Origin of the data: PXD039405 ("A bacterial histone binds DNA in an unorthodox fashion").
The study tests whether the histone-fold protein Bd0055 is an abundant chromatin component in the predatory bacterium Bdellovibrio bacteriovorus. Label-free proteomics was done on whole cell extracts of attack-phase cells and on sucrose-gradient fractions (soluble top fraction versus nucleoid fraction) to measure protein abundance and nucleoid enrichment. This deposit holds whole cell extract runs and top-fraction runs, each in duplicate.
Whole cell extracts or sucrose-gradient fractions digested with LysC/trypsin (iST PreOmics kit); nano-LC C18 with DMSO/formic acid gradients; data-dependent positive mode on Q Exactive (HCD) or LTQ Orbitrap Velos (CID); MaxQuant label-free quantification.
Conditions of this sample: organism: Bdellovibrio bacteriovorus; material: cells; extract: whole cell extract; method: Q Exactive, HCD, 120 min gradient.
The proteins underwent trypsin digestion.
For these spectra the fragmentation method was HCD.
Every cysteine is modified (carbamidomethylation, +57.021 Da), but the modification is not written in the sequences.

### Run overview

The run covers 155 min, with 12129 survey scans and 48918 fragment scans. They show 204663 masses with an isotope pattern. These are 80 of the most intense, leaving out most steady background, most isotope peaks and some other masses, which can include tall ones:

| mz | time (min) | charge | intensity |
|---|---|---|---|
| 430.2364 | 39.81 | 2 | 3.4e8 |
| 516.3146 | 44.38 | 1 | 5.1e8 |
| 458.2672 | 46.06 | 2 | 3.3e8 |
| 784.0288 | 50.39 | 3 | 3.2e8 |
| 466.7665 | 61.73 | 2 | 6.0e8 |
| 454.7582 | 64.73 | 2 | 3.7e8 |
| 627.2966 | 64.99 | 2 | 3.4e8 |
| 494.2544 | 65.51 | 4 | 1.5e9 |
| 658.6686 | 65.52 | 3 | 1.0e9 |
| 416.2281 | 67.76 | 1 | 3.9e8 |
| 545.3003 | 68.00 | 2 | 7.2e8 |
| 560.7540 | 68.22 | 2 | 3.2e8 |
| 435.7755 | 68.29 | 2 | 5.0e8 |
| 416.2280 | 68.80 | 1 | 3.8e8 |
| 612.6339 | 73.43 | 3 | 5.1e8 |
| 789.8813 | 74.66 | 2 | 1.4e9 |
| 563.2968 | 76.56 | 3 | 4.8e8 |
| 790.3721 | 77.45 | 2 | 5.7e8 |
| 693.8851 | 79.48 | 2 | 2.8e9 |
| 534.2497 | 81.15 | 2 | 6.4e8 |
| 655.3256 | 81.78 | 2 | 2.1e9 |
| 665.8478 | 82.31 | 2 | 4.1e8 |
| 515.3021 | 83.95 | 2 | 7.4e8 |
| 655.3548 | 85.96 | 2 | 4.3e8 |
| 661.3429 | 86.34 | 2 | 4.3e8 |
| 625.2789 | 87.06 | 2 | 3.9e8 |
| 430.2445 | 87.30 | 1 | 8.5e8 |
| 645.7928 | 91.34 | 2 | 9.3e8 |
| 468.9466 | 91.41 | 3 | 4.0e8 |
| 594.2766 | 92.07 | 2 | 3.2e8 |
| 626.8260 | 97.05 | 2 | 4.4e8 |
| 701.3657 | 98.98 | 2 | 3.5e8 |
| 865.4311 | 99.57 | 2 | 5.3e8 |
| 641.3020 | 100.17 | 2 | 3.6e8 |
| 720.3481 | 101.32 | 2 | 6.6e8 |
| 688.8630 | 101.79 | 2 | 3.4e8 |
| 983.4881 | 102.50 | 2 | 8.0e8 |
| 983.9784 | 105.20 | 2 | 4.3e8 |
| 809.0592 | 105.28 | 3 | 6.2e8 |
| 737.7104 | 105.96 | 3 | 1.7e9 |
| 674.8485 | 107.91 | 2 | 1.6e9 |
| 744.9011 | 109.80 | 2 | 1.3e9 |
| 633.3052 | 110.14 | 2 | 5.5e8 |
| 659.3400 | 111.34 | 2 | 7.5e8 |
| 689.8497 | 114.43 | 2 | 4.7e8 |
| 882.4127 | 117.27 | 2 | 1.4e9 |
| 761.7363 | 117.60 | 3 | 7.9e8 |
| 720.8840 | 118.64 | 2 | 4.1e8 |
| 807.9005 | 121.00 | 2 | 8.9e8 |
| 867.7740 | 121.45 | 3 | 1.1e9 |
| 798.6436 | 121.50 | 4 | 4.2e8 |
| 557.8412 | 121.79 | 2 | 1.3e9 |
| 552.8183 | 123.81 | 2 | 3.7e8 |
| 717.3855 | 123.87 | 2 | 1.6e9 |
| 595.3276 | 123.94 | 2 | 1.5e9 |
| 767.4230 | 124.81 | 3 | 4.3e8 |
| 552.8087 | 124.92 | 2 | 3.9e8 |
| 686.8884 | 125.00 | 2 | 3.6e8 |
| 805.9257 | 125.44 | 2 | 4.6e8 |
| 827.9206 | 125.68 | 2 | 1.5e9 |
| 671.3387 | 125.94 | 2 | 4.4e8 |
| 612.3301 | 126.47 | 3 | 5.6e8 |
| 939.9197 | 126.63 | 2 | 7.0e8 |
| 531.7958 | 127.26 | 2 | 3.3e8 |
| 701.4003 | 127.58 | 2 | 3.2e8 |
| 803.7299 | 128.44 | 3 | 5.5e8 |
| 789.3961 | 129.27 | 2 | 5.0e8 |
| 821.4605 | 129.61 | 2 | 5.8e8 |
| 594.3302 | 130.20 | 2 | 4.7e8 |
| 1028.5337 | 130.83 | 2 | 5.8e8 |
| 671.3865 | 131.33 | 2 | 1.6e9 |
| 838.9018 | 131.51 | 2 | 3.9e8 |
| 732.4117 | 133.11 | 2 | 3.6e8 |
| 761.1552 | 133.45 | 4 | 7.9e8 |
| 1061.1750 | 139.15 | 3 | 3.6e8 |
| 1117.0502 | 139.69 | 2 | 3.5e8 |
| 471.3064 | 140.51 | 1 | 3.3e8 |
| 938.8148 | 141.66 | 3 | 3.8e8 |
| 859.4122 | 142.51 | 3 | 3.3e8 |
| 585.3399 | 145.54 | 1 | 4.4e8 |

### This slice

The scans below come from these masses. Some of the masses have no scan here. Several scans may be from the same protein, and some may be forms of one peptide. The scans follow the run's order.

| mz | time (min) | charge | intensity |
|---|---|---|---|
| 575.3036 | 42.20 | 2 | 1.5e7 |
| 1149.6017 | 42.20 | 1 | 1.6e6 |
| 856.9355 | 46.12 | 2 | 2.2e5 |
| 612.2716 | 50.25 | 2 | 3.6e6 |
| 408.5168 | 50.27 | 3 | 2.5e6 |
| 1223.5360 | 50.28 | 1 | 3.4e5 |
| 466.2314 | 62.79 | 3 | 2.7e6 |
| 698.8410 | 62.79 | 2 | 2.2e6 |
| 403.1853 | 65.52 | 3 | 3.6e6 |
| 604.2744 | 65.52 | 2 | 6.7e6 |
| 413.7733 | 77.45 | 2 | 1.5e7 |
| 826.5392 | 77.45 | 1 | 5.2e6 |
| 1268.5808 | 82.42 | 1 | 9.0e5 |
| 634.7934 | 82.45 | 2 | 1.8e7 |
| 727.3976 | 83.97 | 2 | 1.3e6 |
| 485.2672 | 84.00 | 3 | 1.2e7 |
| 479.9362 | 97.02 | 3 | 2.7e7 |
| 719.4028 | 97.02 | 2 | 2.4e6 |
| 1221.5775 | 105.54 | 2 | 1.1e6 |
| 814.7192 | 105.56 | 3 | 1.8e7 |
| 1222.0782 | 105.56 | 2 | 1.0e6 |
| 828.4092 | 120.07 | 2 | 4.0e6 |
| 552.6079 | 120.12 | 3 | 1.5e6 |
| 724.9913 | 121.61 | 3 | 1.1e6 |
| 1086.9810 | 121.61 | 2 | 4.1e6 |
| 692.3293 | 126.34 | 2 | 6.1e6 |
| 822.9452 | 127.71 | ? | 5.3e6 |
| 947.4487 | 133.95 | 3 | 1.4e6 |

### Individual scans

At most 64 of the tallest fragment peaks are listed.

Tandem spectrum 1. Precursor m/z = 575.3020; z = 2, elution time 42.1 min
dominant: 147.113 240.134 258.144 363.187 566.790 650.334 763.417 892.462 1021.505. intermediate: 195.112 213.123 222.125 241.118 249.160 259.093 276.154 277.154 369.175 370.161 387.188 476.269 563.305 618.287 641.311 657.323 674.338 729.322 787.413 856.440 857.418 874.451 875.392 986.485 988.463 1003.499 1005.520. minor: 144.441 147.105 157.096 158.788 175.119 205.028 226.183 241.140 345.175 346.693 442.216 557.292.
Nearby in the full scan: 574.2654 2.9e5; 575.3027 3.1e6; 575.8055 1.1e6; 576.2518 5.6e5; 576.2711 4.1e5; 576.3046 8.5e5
Rank 1: KEELSSISEK
Probability: 0.99
Alternative assignments: none found
From: Glycine--tRNA ligase (glyQS, Q6MNT9)
Ion assignments:
y1: 147.113
b2-18: 240.134
b2-17: 241.118
b2: 258.144
int EE: 259.093
y2: 276.154
y3-18: 345.175
y3: 363.187
b3-18: 369.175
b3-17: 370.161
b3: 387.188
y4: 476.269
y5: 563.305
precursor-17^2: 566.790
y6: 650.334
b6: 674.338
y7: 763.417
b7: 787.413
b8-18: 856.440
b8-17: 857.418
b8: 874.451
y8: 892.462
b9: 1003.499
y9: 1021.505

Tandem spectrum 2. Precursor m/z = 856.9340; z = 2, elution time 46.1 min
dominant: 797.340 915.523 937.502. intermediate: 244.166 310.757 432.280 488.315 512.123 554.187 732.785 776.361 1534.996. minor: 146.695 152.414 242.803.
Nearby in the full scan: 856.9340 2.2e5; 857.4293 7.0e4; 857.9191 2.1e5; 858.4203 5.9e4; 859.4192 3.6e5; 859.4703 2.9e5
Rank 1: none found

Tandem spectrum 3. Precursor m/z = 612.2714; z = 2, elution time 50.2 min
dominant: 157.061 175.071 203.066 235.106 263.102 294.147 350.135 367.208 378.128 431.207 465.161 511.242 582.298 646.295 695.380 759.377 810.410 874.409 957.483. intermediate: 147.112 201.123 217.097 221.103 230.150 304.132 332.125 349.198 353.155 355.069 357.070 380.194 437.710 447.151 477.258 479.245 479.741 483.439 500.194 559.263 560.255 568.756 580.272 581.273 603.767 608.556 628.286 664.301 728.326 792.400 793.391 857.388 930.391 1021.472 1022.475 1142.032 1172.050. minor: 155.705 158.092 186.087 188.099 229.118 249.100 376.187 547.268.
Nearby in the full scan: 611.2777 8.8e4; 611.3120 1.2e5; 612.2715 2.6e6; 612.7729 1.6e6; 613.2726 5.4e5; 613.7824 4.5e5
Rank 1: SDFDLSQHM[Oxidation]K
Probability: 0.99
Alternative assignments: none found
From: Glycine--tRNA ligase (glyQS, Q6MNT9)
Ion assignments:
y1: 147.112
a2: 175.071
int LS: 201.123
b2: 203.066
int DL: 229.118
y2-64: 230.150
int DF-28: 235.106
int DF: 263.102
y2: 294.147
b3-18: 332.125
b3: 350.135
int SQH: 353.155
y3-64: 367.208
int FDL: 376.187
int DFD: 378.128
y6^2: 380.194
y3: 431.207
y7^2: 437.710
b4-18: 447.151
b4: 465.161
y8-64^2: 479.245
int SQHM[Oxidation]: 500.194
y8^2: 511.242
y4: 559.263
y9^2: 568.756
precursor-64^2: 580.272
y5-64: 582.298
y5-18: 628.286
y5: 646.295
y6-64: 695.380
y6: 759.377
y7-64: 810.410
y7-17: 857.388
y7: 874.409
b8: 930.391
y8-64: 957.483
y8: 1021.472
y8 13C: 1022.475

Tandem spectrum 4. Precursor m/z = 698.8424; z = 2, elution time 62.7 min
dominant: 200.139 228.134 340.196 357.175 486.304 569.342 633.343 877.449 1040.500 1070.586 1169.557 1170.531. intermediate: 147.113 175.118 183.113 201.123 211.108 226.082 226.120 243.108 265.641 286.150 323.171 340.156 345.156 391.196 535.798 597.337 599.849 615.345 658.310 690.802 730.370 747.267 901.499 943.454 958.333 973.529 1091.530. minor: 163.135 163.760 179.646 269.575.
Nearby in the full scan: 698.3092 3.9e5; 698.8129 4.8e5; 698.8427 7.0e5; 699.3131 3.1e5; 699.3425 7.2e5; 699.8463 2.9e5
Rank 1: NLEYFDEPNKK
Probability: 0.99
Alternative assignments: none found
From: Glycine--tRNA ligase (glyQS, Q6MNT9)
Ion assignments:
y1: 147.113
a2: 200.139
b2-17: 211.108
b2: 228.134
b3-17: 340.156
int PNK: 340.196
b3: 357.175
y4: 486.304
y5-18: 597.337
y5: 615.345
y6: 730.370
y7: 877.449
y8: 1040.500
y9: 1169.557

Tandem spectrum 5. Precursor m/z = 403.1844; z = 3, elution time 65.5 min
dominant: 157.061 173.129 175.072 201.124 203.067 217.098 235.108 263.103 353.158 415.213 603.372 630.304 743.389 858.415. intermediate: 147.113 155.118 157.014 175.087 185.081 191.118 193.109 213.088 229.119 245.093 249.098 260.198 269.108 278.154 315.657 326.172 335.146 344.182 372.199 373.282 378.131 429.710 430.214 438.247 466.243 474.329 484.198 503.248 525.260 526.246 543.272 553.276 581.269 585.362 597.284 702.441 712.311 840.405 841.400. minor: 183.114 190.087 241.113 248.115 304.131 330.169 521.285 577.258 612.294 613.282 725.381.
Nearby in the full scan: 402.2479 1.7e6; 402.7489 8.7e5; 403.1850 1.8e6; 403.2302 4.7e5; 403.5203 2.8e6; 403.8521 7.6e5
Against scan 3, this peptide measures about 16.00 Da lighter. The peaks in common include that scan's b2 and y1. Moved by the same mass: scan 3's y2 to 278.154, y3 to 415.213, y4 to 543.272, y5 to 630.304, y6 to 743.389.
Rank 1: SDFDLSQHMK
Probability: 0.99
Alternative assignments: none found
From: Glycine--tRNA ligase (glyQS, Q6MNT9)
Ion assignments:
y1: 147.113
a2: 175.072
b2: 203.067
y2: 278.154
y5^2: 315.657
int SQH-18: 335.146
int SQH: 353.158
y6^2: 372.199
int DFD: 378.131
y3: 415.213
y7^2: 429.710
int LSQH: 466.243
int SQHM: 484.198
y8^2: 503.248
y4-18: 525.260
y4-17: 526.246
y4: 543.272
y5-18: 612.294
y5-17: 613.282
y5: 630.304
y6-18: 725.381
y6: 743.389
y7-18: 840.405
y7: 858.415
Probable second peptide in the scan: TVETLLK [z=2] - b2 201.124, y2 260.198, b3 330.169, y3 373.282, y4 474.329, y5 603.372, y6 702.441

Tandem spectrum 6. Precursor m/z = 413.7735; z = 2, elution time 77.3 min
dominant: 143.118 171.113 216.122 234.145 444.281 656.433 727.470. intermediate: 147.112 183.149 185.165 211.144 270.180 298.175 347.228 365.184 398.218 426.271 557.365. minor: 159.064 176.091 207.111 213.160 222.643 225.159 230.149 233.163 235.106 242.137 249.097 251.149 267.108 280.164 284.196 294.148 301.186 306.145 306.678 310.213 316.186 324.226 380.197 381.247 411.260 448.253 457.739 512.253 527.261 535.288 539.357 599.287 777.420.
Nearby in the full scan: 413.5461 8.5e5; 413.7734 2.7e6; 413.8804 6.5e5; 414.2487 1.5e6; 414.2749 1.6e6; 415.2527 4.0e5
Rank 1: VAVLPLSK
Probability: 0.99
Alternative assignments: none found
From: Glycine--tRNA ligase (glyQS, Q6MNT9)
Ion assignments:
a2: 143.118
y1: 147.112
b2: 171.113
int LP-28: 183.149
int VL-28: 185.165
int LP: 211.144
int VL: 213.160
y4^2: 222.643
y2: 234.145
b3: 270.180
int PLS-18: 280.164
int AVL: 284.196
int PLS: 298.175
int VLP: 310.213
int LPL: 324.226
y3: 347.228
int AVLP: 381.247
int LPLS: 411.260
y4-18: 426.271
y4: 444.281
y5-18: 539.357
y5: 557.365
y6: 656.433
y7: 727.470

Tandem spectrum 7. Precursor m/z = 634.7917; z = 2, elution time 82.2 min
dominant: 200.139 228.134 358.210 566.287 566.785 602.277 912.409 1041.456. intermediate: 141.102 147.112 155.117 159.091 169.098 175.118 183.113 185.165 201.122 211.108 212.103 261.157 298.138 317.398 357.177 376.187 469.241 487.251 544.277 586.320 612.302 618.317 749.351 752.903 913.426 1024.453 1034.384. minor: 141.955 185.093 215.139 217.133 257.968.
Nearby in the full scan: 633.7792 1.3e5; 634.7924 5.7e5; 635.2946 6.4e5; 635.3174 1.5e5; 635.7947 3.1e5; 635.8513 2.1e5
Compared with scan 4, the neutral mass is about 128.10 Da lighter. Shared peaks include scan 4's b2, b3 and y1. Shifted by that mass: scan 4's y4 to 358.210 (y3 here), y5 to 487.251 (y4 here), y6 to 602.277 (y5 here), y7 to 749.351 (y6 here), y8 to 912.409 (y7 here).
Rank 1: NLEYFDEPNK
Probability: 0.99
Alternative assignments: none found
From: Glycine--tRNA ligase (glyQS, Q6MNT9)
Ion assignments:
y1: 147.112
a2: 200.139
b2-17: 211.108
int PN: 212.103
b2: 228.134
y2: 261.157
b3: 357.177
y3: 358.210
y4-18: 469.241
y4: 487.251
y5: 602.277
y6: 749.351
y7: 912.409
y8: 1041.456

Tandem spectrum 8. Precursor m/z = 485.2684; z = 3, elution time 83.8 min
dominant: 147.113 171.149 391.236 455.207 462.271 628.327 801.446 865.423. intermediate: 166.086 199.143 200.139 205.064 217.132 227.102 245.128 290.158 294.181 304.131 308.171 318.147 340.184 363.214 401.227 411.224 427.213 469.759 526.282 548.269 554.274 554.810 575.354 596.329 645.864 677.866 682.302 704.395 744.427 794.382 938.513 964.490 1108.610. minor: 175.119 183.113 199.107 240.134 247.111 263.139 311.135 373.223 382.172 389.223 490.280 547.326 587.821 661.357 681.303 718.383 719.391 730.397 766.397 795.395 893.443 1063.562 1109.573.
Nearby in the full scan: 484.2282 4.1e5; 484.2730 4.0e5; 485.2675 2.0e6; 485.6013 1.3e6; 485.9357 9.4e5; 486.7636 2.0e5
Rank 1: VVM[Oxidation]GLHPEIAPFK
Probability: 0.99
Alternative assignments: none found
From: Glycine--tRNA ligase (glyQS, Q6MNT9)
Ion assignments:
y1: 147.113
a2: 171.149
int PE-28: 199.107
b2: 199.143
int M[Oxidation]G: 205.064
int PF-28: 217.132
int PE: 227.102
int PF: 245.128
int VM[Oxidation]: 247.111
y2: 294.181
int VM[Oxidation]G: 304.131
int GLH: 308.171
int M[Oxidation]GL: 318.147
int PEI: 340.184
y3-18: 373.223
y3: 391.236
y7^2: 401.227
int PEIA: 411.224
int M[Oxidation]GLH: 455.207
y4: 462.271
y8^2: 469.759
y10^2: 554.810
y5: 575.354
y11-64^2: 596.329
y11^2: 628.327
y12-64^2: 645.864
y12^2: 677.866
y6: 704.395
y7: 801.446
y8: 938.513
b10: 1063.562
y10: 1108.610

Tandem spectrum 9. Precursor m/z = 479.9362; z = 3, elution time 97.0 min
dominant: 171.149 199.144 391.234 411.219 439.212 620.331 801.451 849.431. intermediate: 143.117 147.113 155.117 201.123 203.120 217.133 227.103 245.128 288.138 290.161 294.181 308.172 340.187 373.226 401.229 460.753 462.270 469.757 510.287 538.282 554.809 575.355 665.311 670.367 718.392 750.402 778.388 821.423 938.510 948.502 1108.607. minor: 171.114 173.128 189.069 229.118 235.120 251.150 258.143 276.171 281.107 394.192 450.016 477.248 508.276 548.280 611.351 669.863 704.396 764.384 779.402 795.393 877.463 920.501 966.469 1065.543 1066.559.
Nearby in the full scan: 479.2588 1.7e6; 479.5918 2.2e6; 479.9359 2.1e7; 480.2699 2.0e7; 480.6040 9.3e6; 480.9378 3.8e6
Against scan 8, this peptide measures about 16.00 Da lighter. Recurring here: scan 8's y5, y6, y7, y7^2, y8, y8^2, y10 and y10^2. Moved by the same mass, divided by the ion's charge: that scan's y11^2 to 620.331, y12^2 to 669.863.
Rank 1: VVMGLHPEIAPFK
Probability: 0.99
Alternative assignments: none found
From: Glycine--tRNA ligase (glyQS, Q6MNT9)
Ion assignments:
int GL-28: 143.117
y1: 147.113
int GL: 171.114
a2: 171.149
int MG: 189.069
b2: 199.144
int PF-28: 217.133
int PE: 227.103
int HP: 235.120
int PF: 245.128
int LH: 251.150
y2-18: 276.171
int VMG: 288.138
y2: 294.181
int GLH: 308.172
int PEI: 340.187
y3-18: 373.226
y3: 391.234
y7^2: 401.229
int MGLH: 439.212
y8-18^2: 460.753
y4: 462.270
y8^2: 469.757
int LHPE: 477.248
int PEIAP: 508.276
y10^2: 554.809
y5: 575.355
y11^2: 620.331
y12^2: 669.863
y6: 704.396
y7: 801.451
y8-18: 920.501
y8: 938.510
y10: 1108.607

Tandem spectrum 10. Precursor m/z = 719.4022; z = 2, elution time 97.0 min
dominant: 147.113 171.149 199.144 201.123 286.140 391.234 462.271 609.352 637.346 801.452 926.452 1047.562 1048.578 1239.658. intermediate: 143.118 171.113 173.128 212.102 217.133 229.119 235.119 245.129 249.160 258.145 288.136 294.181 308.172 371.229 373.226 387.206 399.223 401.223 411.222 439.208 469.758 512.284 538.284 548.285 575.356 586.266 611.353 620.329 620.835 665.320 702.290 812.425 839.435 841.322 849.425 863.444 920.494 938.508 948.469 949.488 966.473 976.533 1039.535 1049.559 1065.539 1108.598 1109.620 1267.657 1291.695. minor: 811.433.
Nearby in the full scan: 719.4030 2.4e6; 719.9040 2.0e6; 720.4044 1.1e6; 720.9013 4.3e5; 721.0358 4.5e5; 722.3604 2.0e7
The same neutral mass as scan 9, in a different charge state and at about the same time. Shared peaks include that scan's y3, y4, y5, y7, y7^2, y8, y8^2 and y11^2.
Rank 1: VVMGLHPEIAPFK
Probability: 0.99
Alternative assignments: none found
From: Glycine--tRNA ligase (glyQS, Q6MNT9)
Ion assignments:
int GL-28: 143.118
y1: 147.113
int GL: 171.113
a2: 171.149
b2: 199.144
int PF-28: 217.133
int HP: 235.119
int PF: 245.129
int VMG: 288.136
y2: 294.181
int GLH: 308.172
y3-18: 373.226
b4: 387.206
y3: 391.234
y7^2: 401.223
int PEIA: 411.222
int MGLH: 439.208
y4: 462.271
y8^2: 469.758
y5: 575.356
a6: 609.352
y11^2: 620.329
y11^2 13C: 620.835
b6: 637.346
y7: 801.452
b8: 863.444
y8-18: 920.494
y8: 938.508
b9: 976.533
b10: 1047.562
y11: 1239.658
b12: 1291.695

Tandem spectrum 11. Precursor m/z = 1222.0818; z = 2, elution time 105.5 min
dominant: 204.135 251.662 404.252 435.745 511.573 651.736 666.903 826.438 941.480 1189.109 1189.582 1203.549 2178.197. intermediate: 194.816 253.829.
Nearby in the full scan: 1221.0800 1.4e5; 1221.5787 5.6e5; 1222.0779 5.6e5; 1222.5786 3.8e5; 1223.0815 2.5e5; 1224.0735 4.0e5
Rank 1: LRDQLAEDFDVNYDESQSIGK picked at isotope +1
Probability: 0.90
Alternative assignments: none found
From: Glycine--tRNA ligase (glyQS, Q6MNT9)
Ion assignments:
y2: 204.135
y4: 404.252
b7: 826.438
b8: 941.480
b10: 1203.549

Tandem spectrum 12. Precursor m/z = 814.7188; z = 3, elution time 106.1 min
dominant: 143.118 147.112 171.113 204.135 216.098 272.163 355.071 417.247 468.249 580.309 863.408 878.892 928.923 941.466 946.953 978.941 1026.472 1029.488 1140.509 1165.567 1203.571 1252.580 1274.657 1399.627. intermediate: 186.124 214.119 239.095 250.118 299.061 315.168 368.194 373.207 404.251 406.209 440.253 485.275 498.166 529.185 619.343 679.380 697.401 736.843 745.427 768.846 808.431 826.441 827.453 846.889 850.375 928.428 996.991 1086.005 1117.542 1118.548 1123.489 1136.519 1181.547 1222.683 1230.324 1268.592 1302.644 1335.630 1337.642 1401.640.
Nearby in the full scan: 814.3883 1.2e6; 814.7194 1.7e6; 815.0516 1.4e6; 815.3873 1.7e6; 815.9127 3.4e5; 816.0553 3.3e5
Rank 1: LRDQLAEDFDVNYDESQSIGK
Probability: 0.99
Alternative assignments: none found
From: Glycine--tRNA ligase (glyQS, Q6MNT9)
Ion assignments:
y1: 147.112
y2-18: 186.124
y2: 204.135
b3-17: 368.194
y4: 404.251
y6: 619.343
b6-18: 679.380
b6: 697.401
b7-18: 808.431
b7: 826.441
y8: 863.408
b8: 941.466
y9: 1026.472
y18^2: 1029.488
y10-17: 1123.489
y10: 1140.509
b10: 1203.571
b11: 1302.644
b12-17: 1399.627

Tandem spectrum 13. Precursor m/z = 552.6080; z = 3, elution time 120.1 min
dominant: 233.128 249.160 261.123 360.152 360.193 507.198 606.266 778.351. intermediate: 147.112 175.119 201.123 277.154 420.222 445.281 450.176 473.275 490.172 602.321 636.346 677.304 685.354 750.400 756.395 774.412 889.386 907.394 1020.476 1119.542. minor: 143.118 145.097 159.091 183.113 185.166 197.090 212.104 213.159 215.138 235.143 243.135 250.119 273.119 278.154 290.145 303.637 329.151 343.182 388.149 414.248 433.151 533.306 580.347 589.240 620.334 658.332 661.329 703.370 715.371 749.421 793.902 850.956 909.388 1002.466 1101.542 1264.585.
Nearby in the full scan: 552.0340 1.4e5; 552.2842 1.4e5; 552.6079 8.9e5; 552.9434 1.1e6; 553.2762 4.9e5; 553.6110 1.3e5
Rank 1: YIPYVIETAVGCDR
Probability: 0.99
Alternative assignments: none found
From: Glycine--tRNA ligase (glyQS, Q6MNT9)
Ion assignments:
y1: 175.119
int VI-28: 185.166
int VI: 213.159
int IE-28: 215.138
int PY-28: 233.128
int IE: 243.135
a2: 249.160
int PY: 261.123
y2-17: 273.119
b2: 277.154
y2: 290.145
y5^2: 303.637
int PYV: 360.193
y3-17: 433.151
y3: 450.176
int IPYV: 473.275
y4-17: 490.172
y4: 507.198
y5-17: 589.240
int PYVIE: 602.321
y5: 606.266
y6: 677.304
int PYVIET: 703.370
b6: 749.421
y7: 778.351
y8-18: 889.386
y8: 907.394
y9-18: 1002.466
y9: 1020.476
y10-18: 1101.542
y10: 1119.542

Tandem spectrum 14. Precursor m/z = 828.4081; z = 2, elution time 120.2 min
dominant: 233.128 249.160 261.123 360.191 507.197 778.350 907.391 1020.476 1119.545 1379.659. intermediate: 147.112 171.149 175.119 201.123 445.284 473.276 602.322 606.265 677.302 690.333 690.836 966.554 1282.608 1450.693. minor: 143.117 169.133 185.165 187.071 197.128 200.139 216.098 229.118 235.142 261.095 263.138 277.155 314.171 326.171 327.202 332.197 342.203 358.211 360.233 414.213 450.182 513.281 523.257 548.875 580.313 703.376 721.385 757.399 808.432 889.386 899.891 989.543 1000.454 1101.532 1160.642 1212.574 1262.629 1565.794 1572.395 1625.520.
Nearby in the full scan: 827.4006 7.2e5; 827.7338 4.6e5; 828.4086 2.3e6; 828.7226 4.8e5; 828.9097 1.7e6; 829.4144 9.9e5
The same neutral mass as scan 13, at another charge and at about the same time. Shared peaks include scan 13's y1, y4, y5, y6, y7, y8, y9 and y10.
Rank 1: YIPYVIETAVGCDR
Probability: 0.99
Alternative assignments: none found
From: Glycine--tRNA ligase (glyQS, Q6MNT9)
Ion assignments:
y1: 175.119
int PY-28: 233.128
int YV-28: 235.142
a2: 249.160
int PY: 261.123
int YV: 263.138
b2: 277.155
int VIE: 342.203
int PYV: 360.191
int IPYV: 473.276
y4: 507.197
int PYVIE: 602.322
y5: 606.265
y6: 677.302
y12^2: 690.333
y12^2 13C: 690.836
y7: 778.350
y8-18: 889.386
y8: 907.391
y9: 1020.476
y10-18: 1101.532
y10: 1119.545
y11: 1282.608
y12: 1379.659

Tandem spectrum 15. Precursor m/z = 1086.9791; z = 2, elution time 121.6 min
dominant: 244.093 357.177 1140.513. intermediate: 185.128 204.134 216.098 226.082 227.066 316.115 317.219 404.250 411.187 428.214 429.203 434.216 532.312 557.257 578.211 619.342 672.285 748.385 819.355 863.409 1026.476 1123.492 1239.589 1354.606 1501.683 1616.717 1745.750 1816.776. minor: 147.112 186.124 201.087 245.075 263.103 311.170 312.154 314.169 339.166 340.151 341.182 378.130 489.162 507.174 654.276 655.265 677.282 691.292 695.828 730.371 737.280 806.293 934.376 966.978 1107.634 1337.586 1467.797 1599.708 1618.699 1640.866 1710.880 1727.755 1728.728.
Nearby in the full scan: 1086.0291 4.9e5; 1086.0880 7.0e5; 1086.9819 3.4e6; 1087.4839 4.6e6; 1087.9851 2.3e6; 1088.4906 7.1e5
Against scan 12, the neutral mass is about 269.19 Da lighter. The peaks in common include scan 12's y1, y2, y4, y6, y8, y9 and y10. Shifted by that mass: scan 12's b6 to 428.214 (b4 here), b7 to 557.257 (b5 here), b8 to 672.285 (b6 here), b10 to 934.376 (b8 here).
Rank 1: DQLAEDFDVNYDESQSIGK
Probability: 0.99
Alternative assignments: none found
From: Glycine--tRNA ligase (glyQS, Q6MNT9)
Ion assignments:
y1: 147.112
int LA: 185.128
y2-18: 186.124
int AE: 201.087
y2: 204.134
a2: 216.098
b2-18: 226.082
b2-17: 227.066
b2: 244.093
int ED: 245.075
int DF: 263.103
int LAE: 314.169
int AED: 316.115
y3: 317.219
b3-18: 339.166
b3-17: 340.151
b3: 357.177
int DFD: 378.130
y4: 404.250
b4-17: 411.187
b4: 428.214
int EDFD: 507.174
y5: 532.312
b5: 557.257
y6: 619.342
b6-18: 654.276
b6-17: 655.265
b6: 672.285
y7-18: 730.371
y7: 748.385
b7: 819.355
y8: 863.409
b8: 934.376
y9: 1026.476
y10-17: 1123.492
y10: 1140.513
y11: 1239.589
y12-17: 1337.586
y12: 1354.606
y13: 1501.683
y14: 1616.717
y15-18: 1727.755
y15-17: 1728.728
y15: 1745.750
y16: 1816.776

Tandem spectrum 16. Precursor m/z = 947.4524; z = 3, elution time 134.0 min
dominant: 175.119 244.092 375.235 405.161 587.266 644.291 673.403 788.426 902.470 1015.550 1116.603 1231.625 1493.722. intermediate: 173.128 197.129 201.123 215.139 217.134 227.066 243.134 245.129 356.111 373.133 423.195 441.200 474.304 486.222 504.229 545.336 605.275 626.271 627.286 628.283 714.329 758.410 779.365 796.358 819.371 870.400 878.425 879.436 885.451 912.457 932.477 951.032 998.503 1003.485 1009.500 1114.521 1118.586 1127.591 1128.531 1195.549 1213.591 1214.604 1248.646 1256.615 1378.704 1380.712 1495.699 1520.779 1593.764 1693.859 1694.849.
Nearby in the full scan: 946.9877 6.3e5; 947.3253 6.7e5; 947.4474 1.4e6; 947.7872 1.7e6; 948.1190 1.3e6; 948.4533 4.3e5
Rank 1: QDEIGTPFCVTVDFDTINDQAVTVR
Probability: 0.99
Alternative assignments: none found
From: Glycine--tRNA ligase (glyQS, Q6MNT9)
Ion assignments:
int VT-28: 173.128
y1: 175.119
int TI-18: 197.129
int VT: 201.123
int TI: 215.139
int PF-28: 217.134
b2-17: 227.066
int EI: 243.134
b2: 244.092
int PF: 245.129
b3-17: 356.111
b3: 373.133
y3: 375.235
int PFC: 405.161
y4: 474.304
b4: 486.222
int PFCV: 504.229
y5: 545.336
int PFCVT: 605.275
b6-18: 626.271
b6: 644.291
y6: 673.403
y7: 788.426
b8-18: 870.400
y8-17: 885.451
y8: 902.470
y9: 1015.550
y10: 1116.603
y11-17: 1214.604
y11: 1231.625
y12: 1378.704
y13: 1493.722
y15: 1693.859
y15 13C: 1694.849

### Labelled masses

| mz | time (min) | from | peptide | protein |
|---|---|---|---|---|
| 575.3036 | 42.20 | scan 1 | KEELSSISEK | glyQS |
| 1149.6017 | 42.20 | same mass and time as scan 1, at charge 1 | KEELSSISEK | glyQS |
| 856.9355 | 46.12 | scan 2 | unknown | - |
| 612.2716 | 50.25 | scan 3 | SDFDLSQHM[Oxidation]K | glyQS |
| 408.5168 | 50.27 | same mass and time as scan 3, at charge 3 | SDFDLSQHM[Oxidation]K | glyQS |
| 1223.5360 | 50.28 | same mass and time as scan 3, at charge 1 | SDFDLSQHM[Oxidation]K | glyQS |
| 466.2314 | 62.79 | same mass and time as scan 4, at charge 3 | NLEYFDEPNKK | glyQS |
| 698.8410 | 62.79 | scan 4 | NLEYFDEPNKK | glyQS |
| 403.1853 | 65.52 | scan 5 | SDFDLSQHMK | glyQS |
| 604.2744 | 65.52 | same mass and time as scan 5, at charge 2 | SDFDLSQHMK | glyQS |
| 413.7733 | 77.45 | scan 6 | VAVLPLSK | glyQS |
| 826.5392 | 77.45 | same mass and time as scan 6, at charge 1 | VAVLPLSK | glyQS |
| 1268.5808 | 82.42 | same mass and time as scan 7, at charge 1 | NLEYFDEPNK | glyQS |
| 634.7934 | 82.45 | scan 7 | NLEYFDEPNK | glyQS |
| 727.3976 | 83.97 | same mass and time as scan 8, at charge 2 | VVM[Oxidation]GLHPEIAPFK | glyQS |
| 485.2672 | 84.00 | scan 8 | VVM[Oxidation]GLHPEIAPFK | glyQS |
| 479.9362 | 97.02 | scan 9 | VVMGLHPEIAPFK | glyQS |
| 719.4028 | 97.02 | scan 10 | VVMGLHPEIAPFK | glyQS |
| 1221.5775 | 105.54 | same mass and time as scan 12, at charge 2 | LRDQLAEDFDVNYDESQSIGK | glyQS |
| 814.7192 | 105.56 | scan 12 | LRDQLAEDFDVNYDESQSIGK | glyQS |
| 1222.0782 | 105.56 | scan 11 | LRDQLAEDFDVNYDESQSIGK picked at isotope +1 | glyQS |
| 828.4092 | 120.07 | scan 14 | YIPYVIETAVGCDR | glyQS |
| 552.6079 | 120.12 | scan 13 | YIPYVIETAVGCDR | glyQS |
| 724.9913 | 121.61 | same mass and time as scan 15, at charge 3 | DQLAEDFDVNYDESQSIGK | glyQS |
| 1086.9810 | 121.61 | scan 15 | DQLAEDFDVNYDESQSIGK | glyQS |
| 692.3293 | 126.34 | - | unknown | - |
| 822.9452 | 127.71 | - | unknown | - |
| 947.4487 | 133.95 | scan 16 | QDEIGTPFCVTVDFDTINDQAVTVR | glyQS |

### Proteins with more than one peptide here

- Scans 1, 3, 4, 5, 6, 7, 8, 9, 10, 11, 12, 13, 14, 15 and 16: 10 peptides of Glycine--tRNA ligase (glyQS, Q6MNT9). These scans cover residues 273-282, 287-297, 299-312, 338-389 and 394-418 of its 446 residues.